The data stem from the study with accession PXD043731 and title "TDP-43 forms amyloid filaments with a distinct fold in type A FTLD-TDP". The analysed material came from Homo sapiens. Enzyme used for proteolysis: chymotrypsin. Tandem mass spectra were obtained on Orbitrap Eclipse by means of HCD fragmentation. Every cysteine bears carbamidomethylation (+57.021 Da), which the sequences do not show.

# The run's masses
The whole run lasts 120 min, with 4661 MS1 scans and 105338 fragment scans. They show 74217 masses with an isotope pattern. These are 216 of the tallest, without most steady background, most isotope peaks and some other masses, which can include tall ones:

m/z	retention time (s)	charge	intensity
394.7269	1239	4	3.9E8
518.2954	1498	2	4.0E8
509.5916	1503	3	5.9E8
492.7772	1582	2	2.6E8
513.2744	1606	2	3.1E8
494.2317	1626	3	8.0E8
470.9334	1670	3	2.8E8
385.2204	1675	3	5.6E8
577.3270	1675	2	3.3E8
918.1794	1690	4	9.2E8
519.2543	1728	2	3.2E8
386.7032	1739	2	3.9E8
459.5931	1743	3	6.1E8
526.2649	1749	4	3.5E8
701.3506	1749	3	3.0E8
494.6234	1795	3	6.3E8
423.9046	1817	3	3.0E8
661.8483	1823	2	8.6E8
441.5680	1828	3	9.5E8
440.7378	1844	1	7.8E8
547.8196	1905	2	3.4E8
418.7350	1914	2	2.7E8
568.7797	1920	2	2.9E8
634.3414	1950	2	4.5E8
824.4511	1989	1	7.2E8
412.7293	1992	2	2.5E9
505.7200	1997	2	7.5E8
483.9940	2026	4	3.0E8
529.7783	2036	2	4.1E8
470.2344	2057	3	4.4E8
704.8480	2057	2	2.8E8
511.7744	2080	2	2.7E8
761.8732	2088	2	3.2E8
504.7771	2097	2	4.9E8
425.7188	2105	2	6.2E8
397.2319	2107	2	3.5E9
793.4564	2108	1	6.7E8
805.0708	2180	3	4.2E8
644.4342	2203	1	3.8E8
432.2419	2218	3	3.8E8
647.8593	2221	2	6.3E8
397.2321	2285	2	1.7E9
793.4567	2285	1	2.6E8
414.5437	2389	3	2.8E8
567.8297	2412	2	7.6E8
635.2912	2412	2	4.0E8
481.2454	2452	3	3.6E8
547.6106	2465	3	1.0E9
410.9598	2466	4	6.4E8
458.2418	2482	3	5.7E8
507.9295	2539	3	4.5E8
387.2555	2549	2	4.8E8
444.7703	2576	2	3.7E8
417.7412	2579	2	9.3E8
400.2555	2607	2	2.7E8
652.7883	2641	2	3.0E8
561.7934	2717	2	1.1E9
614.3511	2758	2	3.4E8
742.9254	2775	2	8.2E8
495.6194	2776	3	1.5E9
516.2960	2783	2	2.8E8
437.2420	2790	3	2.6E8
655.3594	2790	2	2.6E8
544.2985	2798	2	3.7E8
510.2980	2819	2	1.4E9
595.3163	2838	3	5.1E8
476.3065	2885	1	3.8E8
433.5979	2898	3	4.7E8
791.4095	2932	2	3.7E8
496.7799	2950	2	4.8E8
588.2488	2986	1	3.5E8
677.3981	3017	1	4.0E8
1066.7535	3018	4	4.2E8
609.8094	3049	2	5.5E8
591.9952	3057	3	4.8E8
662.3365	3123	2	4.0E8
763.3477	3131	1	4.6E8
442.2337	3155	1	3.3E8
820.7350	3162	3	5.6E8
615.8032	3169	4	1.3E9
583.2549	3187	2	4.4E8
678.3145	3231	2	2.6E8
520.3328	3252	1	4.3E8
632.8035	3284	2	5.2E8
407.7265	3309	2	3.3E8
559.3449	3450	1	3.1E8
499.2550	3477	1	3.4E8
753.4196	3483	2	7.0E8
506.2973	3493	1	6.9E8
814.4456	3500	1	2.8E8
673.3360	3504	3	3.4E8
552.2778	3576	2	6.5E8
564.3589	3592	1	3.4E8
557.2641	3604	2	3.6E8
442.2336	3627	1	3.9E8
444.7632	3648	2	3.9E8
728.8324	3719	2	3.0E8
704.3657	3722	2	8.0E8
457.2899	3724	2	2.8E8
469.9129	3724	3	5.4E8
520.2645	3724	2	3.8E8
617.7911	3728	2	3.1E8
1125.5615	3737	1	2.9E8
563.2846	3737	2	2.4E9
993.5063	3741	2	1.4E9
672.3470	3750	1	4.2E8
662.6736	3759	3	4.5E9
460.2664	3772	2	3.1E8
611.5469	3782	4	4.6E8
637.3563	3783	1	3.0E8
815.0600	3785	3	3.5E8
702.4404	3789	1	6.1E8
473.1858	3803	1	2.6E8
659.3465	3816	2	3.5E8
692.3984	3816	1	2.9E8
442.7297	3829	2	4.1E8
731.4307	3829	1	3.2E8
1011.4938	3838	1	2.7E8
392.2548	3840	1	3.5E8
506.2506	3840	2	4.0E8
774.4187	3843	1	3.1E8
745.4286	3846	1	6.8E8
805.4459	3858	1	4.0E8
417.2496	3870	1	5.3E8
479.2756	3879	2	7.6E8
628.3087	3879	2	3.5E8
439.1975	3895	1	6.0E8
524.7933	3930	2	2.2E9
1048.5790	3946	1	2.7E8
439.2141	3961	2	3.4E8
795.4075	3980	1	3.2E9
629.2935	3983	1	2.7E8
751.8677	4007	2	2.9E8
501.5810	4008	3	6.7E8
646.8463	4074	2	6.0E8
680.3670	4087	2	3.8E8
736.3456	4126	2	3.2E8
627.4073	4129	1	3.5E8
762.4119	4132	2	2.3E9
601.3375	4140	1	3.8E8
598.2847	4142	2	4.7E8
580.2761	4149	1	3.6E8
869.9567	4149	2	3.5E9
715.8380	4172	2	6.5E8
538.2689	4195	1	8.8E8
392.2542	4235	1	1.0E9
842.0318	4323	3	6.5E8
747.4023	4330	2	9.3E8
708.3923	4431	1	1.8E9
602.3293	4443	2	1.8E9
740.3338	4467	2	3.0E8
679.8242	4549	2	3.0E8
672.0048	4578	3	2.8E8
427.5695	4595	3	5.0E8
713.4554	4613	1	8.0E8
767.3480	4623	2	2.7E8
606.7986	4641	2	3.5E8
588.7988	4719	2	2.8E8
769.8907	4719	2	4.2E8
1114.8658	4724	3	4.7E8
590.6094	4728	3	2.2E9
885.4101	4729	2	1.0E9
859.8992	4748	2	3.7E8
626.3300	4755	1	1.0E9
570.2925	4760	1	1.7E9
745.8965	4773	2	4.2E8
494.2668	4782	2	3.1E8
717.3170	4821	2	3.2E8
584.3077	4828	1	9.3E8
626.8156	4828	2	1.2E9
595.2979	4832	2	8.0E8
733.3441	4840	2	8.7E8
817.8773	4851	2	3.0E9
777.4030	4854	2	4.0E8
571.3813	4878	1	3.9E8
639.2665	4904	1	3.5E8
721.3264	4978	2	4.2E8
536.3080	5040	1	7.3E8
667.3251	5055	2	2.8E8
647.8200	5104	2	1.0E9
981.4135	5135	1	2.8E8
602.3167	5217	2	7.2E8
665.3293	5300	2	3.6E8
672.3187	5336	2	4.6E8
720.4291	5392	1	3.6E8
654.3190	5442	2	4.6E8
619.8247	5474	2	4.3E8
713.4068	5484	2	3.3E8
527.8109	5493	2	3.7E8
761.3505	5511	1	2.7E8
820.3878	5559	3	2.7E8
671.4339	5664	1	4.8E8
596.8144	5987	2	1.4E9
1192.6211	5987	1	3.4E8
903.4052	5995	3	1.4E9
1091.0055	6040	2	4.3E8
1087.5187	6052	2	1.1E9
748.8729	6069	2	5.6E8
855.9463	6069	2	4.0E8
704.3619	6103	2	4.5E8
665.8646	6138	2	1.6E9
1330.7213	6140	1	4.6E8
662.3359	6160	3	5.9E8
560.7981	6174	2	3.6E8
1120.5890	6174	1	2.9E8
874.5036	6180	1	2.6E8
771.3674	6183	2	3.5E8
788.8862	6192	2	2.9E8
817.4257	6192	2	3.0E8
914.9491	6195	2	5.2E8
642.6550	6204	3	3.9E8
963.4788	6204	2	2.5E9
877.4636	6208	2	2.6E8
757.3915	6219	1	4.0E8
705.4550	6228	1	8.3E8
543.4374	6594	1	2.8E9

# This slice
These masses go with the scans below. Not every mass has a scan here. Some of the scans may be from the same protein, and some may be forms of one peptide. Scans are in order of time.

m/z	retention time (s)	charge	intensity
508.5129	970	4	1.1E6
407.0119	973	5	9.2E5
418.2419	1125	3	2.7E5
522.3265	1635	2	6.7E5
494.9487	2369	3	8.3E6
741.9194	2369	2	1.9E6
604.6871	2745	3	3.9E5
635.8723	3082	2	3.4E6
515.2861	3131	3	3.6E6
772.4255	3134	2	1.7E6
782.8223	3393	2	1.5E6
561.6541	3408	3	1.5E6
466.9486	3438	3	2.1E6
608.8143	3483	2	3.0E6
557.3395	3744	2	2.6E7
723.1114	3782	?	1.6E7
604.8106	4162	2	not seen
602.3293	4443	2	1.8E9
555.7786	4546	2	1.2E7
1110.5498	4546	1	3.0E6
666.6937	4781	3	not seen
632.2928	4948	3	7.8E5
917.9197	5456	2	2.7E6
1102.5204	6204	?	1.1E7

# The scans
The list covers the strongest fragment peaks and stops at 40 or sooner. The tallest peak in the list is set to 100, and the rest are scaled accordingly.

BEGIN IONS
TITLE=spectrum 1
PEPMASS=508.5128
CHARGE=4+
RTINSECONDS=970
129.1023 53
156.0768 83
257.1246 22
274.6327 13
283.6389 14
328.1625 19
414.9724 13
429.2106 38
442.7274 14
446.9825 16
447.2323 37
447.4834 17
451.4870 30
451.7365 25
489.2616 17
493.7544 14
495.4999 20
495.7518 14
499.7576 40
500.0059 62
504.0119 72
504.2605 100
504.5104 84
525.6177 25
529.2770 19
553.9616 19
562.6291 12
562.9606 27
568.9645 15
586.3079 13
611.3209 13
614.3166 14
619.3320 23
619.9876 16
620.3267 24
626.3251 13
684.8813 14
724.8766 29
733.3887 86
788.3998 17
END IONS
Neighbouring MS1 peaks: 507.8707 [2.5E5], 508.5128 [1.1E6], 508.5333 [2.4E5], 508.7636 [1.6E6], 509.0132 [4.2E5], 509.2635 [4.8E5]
Top candidate: IDEPRRRPIMSNHTATH
Assignment confidence: 90%
Annotated peaks: 156.0768 [y1] | 257.1246 [y2] | 274.6327 [y5-18^2] | 283.6389 [y5^2] | 328.1625 [y3] | 429.2106 [y4] | 451.4870 [y15^4] | 451.7365 [y15^4 isotope] | 489.2616 [b12^3] | 504.0119 [precursor-18^4] | 504.2605 [precursor-17^4] | 504.5104 [precursor-17^4 isotope] | 611.3209 [b5] | 724.8766 [b12-17^2] | 733.3887 [b12^2]

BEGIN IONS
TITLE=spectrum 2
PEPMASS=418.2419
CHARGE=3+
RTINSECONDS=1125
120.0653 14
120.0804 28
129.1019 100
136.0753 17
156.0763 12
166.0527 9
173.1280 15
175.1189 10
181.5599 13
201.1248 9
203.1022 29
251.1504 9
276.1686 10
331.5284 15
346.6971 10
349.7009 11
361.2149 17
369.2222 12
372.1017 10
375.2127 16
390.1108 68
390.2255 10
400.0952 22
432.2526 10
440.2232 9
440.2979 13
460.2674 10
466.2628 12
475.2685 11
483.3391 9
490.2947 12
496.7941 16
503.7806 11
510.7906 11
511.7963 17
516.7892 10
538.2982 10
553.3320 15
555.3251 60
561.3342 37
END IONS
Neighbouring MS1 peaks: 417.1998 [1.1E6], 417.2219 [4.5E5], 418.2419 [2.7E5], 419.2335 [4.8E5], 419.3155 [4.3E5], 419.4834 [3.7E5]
Top candidate: RVLADHARTIT
Assignment confidence: 99%
Annotated peaks: 120.0653 [y1] | 120.0804 [b2-17^2] | 346.6971 [b6^2] | 349.7009 [y6^2] | 440.2979 [b4] | 460.2674 [b8^2] | 490.2947 [y4] | 510.7906 [b9^2] | 538.2982 [b5-17] | 555.3251 [b5] | 561.3342 [y5]

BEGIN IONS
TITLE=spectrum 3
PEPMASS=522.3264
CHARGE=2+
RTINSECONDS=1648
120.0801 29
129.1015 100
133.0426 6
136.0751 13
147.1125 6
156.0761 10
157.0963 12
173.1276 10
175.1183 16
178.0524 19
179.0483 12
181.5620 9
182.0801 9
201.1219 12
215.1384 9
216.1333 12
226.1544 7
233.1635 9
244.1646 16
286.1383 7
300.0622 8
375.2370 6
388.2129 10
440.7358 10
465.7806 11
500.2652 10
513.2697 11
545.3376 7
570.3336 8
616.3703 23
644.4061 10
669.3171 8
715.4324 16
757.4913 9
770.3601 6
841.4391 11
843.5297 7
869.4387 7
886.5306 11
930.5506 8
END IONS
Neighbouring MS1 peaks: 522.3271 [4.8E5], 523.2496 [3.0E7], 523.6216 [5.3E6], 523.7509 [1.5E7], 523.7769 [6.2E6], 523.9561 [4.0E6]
Top candidate: ISKVSIATPK
Assignment confidence: 99%
Annotated peaks: 129.1015 [y1-18] | 147.1125 [y1] | 173.1276 [a2] | 201.1219 [b2] | 226.1544 [y2-18] | 244.1646 [y2] | 465.7806 [y9^2] | 616.3703 [y6] | 715.4324 [y7] | 843.5297 [y8] | 930.5506 [y9]

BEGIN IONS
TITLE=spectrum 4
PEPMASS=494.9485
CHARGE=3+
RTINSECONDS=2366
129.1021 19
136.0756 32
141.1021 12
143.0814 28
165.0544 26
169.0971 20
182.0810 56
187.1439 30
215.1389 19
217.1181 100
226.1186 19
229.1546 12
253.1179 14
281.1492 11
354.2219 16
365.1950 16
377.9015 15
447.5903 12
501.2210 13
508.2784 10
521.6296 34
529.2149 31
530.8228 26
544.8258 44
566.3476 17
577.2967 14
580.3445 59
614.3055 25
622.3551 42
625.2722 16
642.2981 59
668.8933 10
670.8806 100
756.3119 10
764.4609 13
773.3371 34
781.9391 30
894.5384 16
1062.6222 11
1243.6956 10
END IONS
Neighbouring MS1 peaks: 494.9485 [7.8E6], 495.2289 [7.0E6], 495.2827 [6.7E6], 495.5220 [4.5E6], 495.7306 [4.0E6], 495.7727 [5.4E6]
Top candidate: AAPPALEKKPQVAY
Assignment confidence: 90%
Annotated peaks: 136.0756 [imm Y] | 143.0814 [b2] | 182.0810 [y1] | 253.1179 [y2] | 447.5903 [y12^3] | 508.2784 [internal-PPALE] | 577.2967 [y5] | 622.3551 [y11^2] | 670.8806 [y12^2] | 1243.6956 [y11]

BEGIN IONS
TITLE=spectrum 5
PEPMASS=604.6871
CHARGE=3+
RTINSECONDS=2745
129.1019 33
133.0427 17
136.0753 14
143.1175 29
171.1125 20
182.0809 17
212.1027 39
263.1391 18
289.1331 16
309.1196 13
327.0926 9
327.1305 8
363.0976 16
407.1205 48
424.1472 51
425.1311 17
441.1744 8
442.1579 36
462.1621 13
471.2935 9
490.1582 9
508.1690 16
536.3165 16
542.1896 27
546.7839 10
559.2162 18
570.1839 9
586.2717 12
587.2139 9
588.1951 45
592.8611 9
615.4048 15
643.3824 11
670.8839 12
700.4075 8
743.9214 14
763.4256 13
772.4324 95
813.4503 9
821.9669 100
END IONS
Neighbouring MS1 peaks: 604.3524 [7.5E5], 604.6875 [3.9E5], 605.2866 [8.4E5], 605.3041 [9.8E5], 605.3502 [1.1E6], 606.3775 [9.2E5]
Top candidate: KSLAAPPALEKKPQVAY as its M+1 isotope
Assignment confidence: 25%
Annotated peaks: 136.0753 [imm Y] | 182.0809 [y1] | 471.2935 [b5] | 670.8839 [y12^2]

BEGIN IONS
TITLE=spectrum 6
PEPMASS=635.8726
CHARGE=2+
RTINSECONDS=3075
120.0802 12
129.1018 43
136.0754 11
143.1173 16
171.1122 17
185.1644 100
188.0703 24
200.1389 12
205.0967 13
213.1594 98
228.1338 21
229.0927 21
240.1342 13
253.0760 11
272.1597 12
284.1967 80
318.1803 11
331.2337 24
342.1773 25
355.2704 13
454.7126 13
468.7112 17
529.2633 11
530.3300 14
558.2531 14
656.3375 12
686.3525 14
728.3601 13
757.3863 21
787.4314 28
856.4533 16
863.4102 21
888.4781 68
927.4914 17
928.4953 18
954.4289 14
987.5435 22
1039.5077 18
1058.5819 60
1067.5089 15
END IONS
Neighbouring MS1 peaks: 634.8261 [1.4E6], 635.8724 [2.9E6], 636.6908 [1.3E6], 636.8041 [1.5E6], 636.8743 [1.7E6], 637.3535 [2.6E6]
Top candidate: IVAVTGAEAQKAL
Assignment confidence: 99%
Annotated peaks: 143.1173 [internal-VA-28] | 171.1122 [internal-VA] | 185.1644 [a2] | 200.1389 [internal-KA] | 213.1594 [b2] | 272.1597 [internal-AVT] | 284.1967 [b3] | 331.2337 [y3] | 530.3300 [y5] | 787.4314 [y8] | 888.4781 [y9] | 987.5435 [y10] | 1058.5819 [y11]

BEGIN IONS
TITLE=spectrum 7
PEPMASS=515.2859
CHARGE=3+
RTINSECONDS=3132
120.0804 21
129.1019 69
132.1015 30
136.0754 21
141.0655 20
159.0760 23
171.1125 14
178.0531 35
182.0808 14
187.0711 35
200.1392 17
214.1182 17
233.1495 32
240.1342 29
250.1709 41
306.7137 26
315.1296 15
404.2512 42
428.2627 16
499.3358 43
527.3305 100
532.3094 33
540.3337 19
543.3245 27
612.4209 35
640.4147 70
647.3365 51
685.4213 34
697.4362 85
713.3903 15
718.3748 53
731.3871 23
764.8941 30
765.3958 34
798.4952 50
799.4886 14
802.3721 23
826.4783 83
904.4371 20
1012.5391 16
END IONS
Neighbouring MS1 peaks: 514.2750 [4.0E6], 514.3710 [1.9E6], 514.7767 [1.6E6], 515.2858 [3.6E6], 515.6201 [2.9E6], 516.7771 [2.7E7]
Top candidate: ALRSVLGEADQKGSL
Assignment confidence: 99%
Annotated peaks: 132.1015 [y1] | 159.0760 [internal-GE-28] | 171.1125 [internal-LG] | 187.0711 [internal-GE] | 315.1296 [internal-ADQ] | 404.2512 [y4] | 428.2627 [b4] | 499.3358 [a5] | 527.3305 [b5] | 532.3094 [y5] | 612.4209 [a6] | 640.4147 [b6] | 647.3365 [y6] | 697.4362 [b7] | 718.3748 [y7] | 826.4783 [b8] | 904.4371 [y9] | 1012.5391 [b10]

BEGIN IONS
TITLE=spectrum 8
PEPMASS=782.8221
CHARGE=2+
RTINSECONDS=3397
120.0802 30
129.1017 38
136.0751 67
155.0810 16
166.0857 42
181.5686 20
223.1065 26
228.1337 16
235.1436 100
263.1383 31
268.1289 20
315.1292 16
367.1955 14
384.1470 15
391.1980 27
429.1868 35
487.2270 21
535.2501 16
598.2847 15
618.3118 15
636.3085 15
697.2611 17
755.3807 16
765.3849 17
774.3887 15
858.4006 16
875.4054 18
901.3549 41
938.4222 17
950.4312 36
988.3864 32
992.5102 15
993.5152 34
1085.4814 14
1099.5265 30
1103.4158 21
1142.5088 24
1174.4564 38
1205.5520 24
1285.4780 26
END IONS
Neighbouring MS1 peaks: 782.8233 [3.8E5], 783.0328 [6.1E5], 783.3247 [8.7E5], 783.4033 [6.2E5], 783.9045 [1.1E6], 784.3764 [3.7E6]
Top candidate: YVQADSPEDMHSW
Assignment confidence: 99%
Annotated peaks: 136.0751 [imm Y] | 235.1436 [a2] | 263.1383 [b2] | 315.1292 [internal-QAD] | 391.1980 [b3] | 429.1868 [y3] | 697.2611 [internal-PEDMHS] | 901.3549 [y7] | 988.3864 [y8] | 1103.4158 [y9] | 1174.4564 [y10] | 1285.4780 [y11-17]

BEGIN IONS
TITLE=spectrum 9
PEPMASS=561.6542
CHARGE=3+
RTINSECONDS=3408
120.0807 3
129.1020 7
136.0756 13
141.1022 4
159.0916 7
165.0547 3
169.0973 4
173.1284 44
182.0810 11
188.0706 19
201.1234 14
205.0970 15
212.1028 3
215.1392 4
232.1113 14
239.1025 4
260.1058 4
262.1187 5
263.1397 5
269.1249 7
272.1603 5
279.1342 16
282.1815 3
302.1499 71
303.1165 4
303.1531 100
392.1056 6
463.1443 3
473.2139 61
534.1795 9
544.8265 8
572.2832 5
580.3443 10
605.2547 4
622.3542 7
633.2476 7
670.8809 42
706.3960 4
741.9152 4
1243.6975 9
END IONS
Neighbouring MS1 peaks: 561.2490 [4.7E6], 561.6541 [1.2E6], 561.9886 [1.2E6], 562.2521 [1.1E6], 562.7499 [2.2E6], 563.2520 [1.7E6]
Against scan 4, this peptide measures about 200.12 Da heavier. Recurring here: that scan's y1, y11, y11^2 and y12^2.
Top candidate: SLAAPPALEKKPQVAY
Assignment confidence: 90%
Annotated peaks: 136.0756 [imm Y] | 173.1284 [a2] | 182.0810 [y1] | 201.1234 [b2] | 272.1603 [b3] | 282.1815 [internal-PAL] | 544.8265 [b11-18^2] | 622.3542 [y11^2] | 670.8809 [y12^2] | 706.3960 [y13^2] | 741.9152 [y14^2] | 1243.6975 [y11]

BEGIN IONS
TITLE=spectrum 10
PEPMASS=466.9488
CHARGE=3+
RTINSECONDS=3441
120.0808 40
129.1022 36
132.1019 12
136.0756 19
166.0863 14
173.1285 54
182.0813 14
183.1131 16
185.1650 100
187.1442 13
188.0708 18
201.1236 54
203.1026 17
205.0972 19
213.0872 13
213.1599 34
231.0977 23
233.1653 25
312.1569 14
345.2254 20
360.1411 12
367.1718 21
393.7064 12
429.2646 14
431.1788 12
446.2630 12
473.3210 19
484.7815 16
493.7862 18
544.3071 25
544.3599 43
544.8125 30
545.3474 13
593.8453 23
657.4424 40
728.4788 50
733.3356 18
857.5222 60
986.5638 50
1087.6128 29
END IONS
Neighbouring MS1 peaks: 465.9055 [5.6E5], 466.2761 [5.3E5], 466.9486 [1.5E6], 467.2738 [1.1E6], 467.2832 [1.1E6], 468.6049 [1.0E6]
Top candidate: VIVTEEAIAKGIR
Assignment confidence: 99%
Annotated peaks: 173.1285 [internal-VT-28] | 183.1131 [internal-VT-18] | 185.1650 [a2] | 201.1236 [internal-VT] | 203.1026 [internal-TE-28] | 213.0872 [internal-TE-18] | 213.1599 [b2] | 231.0977 [internal-TE] | 345.2254 [y3] | 360.1411 [internal-TEE] | 429.2646 [y8^2] | 431.1788 [internal-TEEA] | 473.3210 [y4] | 484.7815 [y9-18^2] | 493.7862 [y9^2] | 544.3071 [y10^2] | 544.3599 [y5] | 544.8125 [y10^2 isotope] | 593.8453 [y11^2] | 657.4424 [y6] | 728.4788 [y7] | 857.5222 [y8] | 986.5638 [y9] | 1087.6128 [y10]

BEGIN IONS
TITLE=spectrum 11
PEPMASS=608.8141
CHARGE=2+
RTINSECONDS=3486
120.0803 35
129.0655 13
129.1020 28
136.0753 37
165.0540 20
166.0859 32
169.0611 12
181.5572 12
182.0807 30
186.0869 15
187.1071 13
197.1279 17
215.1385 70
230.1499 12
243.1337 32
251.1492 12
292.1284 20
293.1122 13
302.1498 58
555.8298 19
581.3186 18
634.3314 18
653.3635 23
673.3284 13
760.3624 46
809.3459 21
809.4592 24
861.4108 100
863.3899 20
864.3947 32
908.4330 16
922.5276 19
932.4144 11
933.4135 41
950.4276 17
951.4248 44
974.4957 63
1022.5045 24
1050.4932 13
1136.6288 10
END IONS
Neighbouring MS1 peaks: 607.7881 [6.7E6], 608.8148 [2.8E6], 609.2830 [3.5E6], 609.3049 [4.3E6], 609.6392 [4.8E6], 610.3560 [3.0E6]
Top candidate: EIITSSRTFY
Assignment confidence: 95%
Annotated peaks: 120.0803 [imm F] | 136.0753 [imm Y] | 182.0807 [y1] | 215.1385 [a2] | 243.1337 [b2] | 673.3284 [y5] | 760.3624 [y6] | 861.4108 [y7] | 974.4957 [y8]

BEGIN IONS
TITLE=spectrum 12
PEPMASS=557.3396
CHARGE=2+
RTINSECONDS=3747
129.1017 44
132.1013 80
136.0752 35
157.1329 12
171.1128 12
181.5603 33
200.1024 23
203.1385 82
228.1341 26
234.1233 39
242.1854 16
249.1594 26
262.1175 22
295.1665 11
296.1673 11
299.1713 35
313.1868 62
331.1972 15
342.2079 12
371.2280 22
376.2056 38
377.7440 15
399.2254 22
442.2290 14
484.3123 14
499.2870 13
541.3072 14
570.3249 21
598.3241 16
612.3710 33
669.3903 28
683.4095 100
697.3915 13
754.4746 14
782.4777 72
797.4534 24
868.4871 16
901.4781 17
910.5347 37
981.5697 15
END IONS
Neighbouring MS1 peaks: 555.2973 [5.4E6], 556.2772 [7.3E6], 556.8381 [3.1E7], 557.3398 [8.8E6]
Top candidate: IKEIGAAVQAL as its M+1 isotope
Assignment confidence: 99%
Annotated peaks: 132.1013 [y1] | 171.1128 [internal-IG] | 200.1024 [internal-QA] | 203.1385 [y2] | 228.1341 [internal-VQ] | 242.1854 [b2] | 299.1713 [internal-AVQ] | 313.1868 [y3-18] | 331.1972 [y3] | 342.2079 [b7^2] | 371.2280 [b3] | 484.3123 [b4] | 612.3710 [b6] | 683.4095 [b7] | 782.4777 [b8] | 910.5347 [b9] | 981.5697 [b10]

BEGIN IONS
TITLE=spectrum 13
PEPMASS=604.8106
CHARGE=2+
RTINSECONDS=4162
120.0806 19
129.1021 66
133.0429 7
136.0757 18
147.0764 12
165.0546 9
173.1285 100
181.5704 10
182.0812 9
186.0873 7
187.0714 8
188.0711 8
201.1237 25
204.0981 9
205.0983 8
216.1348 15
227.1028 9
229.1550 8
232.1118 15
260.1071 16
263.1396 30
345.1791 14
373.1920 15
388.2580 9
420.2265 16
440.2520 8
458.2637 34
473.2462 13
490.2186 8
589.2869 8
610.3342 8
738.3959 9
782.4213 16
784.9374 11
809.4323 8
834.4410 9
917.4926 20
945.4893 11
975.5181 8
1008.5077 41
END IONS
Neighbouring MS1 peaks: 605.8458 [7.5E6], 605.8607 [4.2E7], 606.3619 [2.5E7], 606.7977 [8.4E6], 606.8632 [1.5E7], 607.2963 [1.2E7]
Top candidate: SISSSDLVSKW
Assignment confidence: 90%
Annotated peaks: 173.1285 [a2] | 201.1237 [b2] | 205.0983 [y1] | 420.2265 [y3] | 834.4410 [y7] | 1008.5077 [y9]

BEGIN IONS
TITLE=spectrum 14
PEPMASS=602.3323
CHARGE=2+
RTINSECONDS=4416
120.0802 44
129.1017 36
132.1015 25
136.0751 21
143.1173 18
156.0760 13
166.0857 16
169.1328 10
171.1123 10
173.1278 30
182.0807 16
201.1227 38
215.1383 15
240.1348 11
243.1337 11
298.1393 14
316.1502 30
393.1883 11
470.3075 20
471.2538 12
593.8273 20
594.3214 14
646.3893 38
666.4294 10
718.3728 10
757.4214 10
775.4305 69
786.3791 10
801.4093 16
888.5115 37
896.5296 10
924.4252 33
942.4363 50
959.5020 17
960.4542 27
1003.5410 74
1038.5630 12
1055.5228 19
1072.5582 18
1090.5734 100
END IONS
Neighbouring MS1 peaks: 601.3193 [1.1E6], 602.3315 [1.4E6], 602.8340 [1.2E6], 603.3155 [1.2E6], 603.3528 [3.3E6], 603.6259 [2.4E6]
Top candidate: SLDLEGLRSTL
Assignment confidence: 70%
Next best: ISDIESRISAL [15%]
The evidence is split between these peptides.
Annotated peaks for the leading candidate: 132.1015 [y1] | 143.1173 [internal-GL-28] | 171.1123 [internal-GL] | 173.1278 [a2] | 201.1227 [b2] | 215.1383 [y2-18] | 243.1337 [internal-LE] | 298.1393 [b3-18] | 316.1502 [b3] | 646.3893 [y6] | 757.4214 [y7-18] | 775.4305 [y7] | 888.5115 [y8] | 1003.5410 [y9] | 1055.5228 [b10-17] | 1072.5582 [b10]

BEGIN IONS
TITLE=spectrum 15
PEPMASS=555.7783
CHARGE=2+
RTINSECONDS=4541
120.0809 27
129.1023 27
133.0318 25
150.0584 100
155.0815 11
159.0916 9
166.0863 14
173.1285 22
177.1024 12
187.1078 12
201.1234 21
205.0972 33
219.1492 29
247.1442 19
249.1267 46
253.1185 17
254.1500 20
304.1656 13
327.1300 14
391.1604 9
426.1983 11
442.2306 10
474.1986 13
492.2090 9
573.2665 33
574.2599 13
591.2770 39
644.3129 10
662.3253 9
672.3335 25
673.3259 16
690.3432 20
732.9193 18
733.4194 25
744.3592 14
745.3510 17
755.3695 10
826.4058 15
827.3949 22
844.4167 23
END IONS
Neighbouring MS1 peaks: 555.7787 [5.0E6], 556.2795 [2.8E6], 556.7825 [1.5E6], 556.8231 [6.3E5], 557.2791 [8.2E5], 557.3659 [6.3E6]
Top candidate: VFENTVATVM
Assignment confidence: 99%
Annotated peaks: 120.0809 [imm F] | 150.0584 [y1] | 173.1285 [internal-TV-28] | 201.1234 [internal-TV] | 219.1492 [a2] | 247.1442 [b2] | 249.1267 [y2] | 391.1604 [internal-FEN] | 492.2090 [internal-FENT] | 573.2665 [b5-18] | 591.2770 [b5] | 672.3335 [b6-18] | 690.3432 [b6] | 744.3592 [b7-17] | 844.4167 [b8-18]

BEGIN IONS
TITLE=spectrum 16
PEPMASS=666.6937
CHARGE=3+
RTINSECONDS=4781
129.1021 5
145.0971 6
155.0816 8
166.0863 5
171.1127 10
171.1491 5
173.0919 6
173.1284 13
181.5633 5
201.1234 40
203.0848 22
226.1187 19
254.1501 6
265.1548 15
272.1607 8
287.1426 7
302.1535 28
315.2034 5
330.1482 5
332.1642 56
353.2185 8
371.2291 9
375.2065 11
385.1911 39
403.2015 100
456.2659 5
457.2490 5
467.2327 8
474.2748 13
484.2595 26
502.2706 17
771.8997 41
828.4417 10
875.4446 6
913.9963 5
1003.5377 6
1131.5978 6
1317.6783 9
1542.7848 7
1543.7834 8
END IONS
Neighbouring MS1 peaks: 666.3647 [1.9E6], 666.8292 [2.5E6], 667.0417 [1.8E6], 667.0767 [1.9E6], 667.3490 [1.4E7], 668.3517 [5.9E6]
Top candidate: ATAVIPQWQKDELRETL
Assignment confidence: 90%
Annotated peaks: 145.0971 [a2] | 155.0816 [b2-18] | 173.0919 [b2] | 226.1187 [b3-18] | 254.1501 [internal-TAV-18] | 272.1607 [internal-TAV] | 502.2706 [y8^2] | 771.8997 [y12^2] | 828.4417 [y13^2] | 875.4446 [y7] | 1003.5377 [y8] | 1131.5978 [y9] | 1317.6783 [y10] | 1542.7848 [y12] | 1543.7834 [y12 isotope]

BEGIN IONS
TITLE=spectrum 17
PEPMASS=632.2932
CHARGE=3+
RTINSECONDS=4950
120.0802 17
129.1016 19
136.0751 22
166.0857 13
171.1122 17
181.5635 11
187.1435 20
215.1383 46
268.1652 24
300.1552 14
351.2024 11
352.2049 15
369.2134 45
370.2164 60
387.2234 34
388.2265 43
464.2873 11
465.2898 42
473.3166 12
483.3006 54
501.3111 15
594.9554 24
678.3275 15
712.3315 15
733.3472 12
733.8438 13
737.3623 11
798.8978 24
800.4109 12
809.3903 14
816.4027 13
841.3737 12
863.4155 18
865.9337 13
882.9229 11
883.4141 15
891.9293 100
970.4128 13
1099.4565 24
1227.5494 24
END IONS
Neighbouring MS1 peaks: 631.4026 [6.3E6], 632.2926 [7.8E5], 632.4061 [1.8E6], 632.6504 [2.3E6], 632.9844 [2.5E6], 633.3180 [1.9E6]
Top candidate: not identified

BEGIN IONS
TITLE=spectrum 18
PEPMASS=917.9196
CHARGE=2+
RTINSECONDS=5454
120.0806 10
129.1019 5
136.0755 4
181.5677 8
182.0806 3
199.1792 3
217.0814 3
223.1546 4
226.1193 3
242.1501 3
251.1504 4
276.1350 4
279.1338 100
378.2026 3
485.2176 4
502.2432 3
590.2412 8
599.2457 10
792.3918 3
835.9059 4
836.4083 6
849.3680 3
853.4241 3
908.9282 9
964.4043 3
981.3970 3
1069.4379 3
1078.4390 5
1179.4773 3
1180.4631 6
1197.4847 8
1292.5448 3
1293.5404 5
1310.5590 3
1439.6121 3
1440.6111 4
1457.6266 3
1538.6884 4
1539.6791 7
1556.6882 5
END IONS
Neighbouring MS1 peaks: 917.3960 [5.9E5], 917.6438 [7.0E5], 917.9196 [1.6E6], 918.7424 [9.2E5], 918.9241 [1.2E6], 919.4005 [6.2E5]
Top candidate: QNKMSNYDTDLFVPY
Assignment confidence: 99%
Annotated peaks: 120.0806 [imm F] | 136.0755 [imm Y] | 182.0806 [y1] | 217.0814 [internal-DT] | 279.1338 [y2] | 378.2026 [y3] | 485.2176 [b4-17] | 502.2432 [b4] | 590.2412 [b10-18^2] | 599.2457 [b10^2] | 836.4083 [y7-18] | 849.3680 [b7-17] | 908.9282 [precursor-18^2] | 981.3970 [b8] | 1179.4773 [b10-18] | 1180.4631 [b10-17] | 1197.4847 [b10] | 1292.5448 [b11-18] | 1293.5404 [b11-17] | 1310.5590 [b11] | 1439.6121 [b12-18] | 1440.6111 [b12-17] | 1457.6266 [b12] | 1538.6884 [b13-18] | 1539.6791 [b13-17] | 1556.6882 [b13]

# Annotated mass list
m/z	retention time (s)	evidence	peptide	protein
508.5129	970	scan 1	IDEPRRRPIMSNHTATH	AARS1
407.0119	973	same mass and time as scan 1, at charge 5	IDEPRRRPIMSNHTATH	AARS1
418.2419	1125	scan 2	RVLADHARTIT	AARS1
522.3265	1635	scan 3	ISKVSIATPK	PLEKHA2
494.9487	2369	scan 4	AAPPALEKKPQVAY	PLEKHA2
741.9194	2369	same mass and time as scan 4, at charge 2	AAPPALEKKPQVAY	PLEKHA2
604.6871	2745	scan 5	KSLAAPPALEKKPQVAY as its M+1 isotope (only a guess)	PLEKHA2, if the peptide is right
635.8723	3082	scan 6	IVAVTGAEAQKAL	AARS1
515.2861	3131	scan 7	ALRSVLGEADQKGSL	AARS1
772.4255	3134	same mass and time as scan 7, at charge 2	ALRSVLGEADQKGSL	AARS1
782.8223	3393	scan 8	YVQADSPEDMHSW	PLEKHA2
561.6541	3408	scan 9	SLAAPPALEKKPQVAY	PLEKHA2
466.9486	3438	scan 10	VIVTEEAIAKGIR	AARS1
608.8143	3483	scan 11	EIITSSRTFY	PLEKHA2
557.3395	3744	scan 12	IKEIGAAVQAL as its M+1 isotope	PLEKHA2
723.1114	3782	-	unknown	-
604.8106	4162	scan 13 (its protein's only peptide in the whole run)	SISSSDLVSKW	VPS4B (rests on one peptide)
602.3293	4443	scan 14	SLDLEGLRSTL (uncertain)	-
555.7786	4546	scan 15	VFENTVATVM	AARS1
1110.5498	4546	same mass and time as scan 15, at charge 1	VFENTVATVM	AARS1
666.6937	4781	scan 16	ATAVIPQWQKDELRETL	AARS1
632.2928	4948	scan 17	unknown	-
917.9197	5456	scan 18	QNKMSNYDTDLFVPY	AARS1
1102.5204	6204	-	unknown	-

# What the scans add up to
- Scans 1, 2, 6, 7, 10, 15, 16 and 18: 8 peptides of Alanine--tRNA ligase, cytoplasmic (AARS1, P49588). These scans cover residues 252-266, 296-306, 498-507, 593-609, 614-628, 738-750, 752-764 and 803-819 of its 968 residues.
- Scans 3, 4, 8, 9, 11 and 12: 6 peptides of Pleckstrin homology domain-containing family A member 2 (PLEKHA2, Q9HB19). These scans cover residues 64-73, 131-146 and 268-300 of its 425 residues. Scan 5 may belong here too.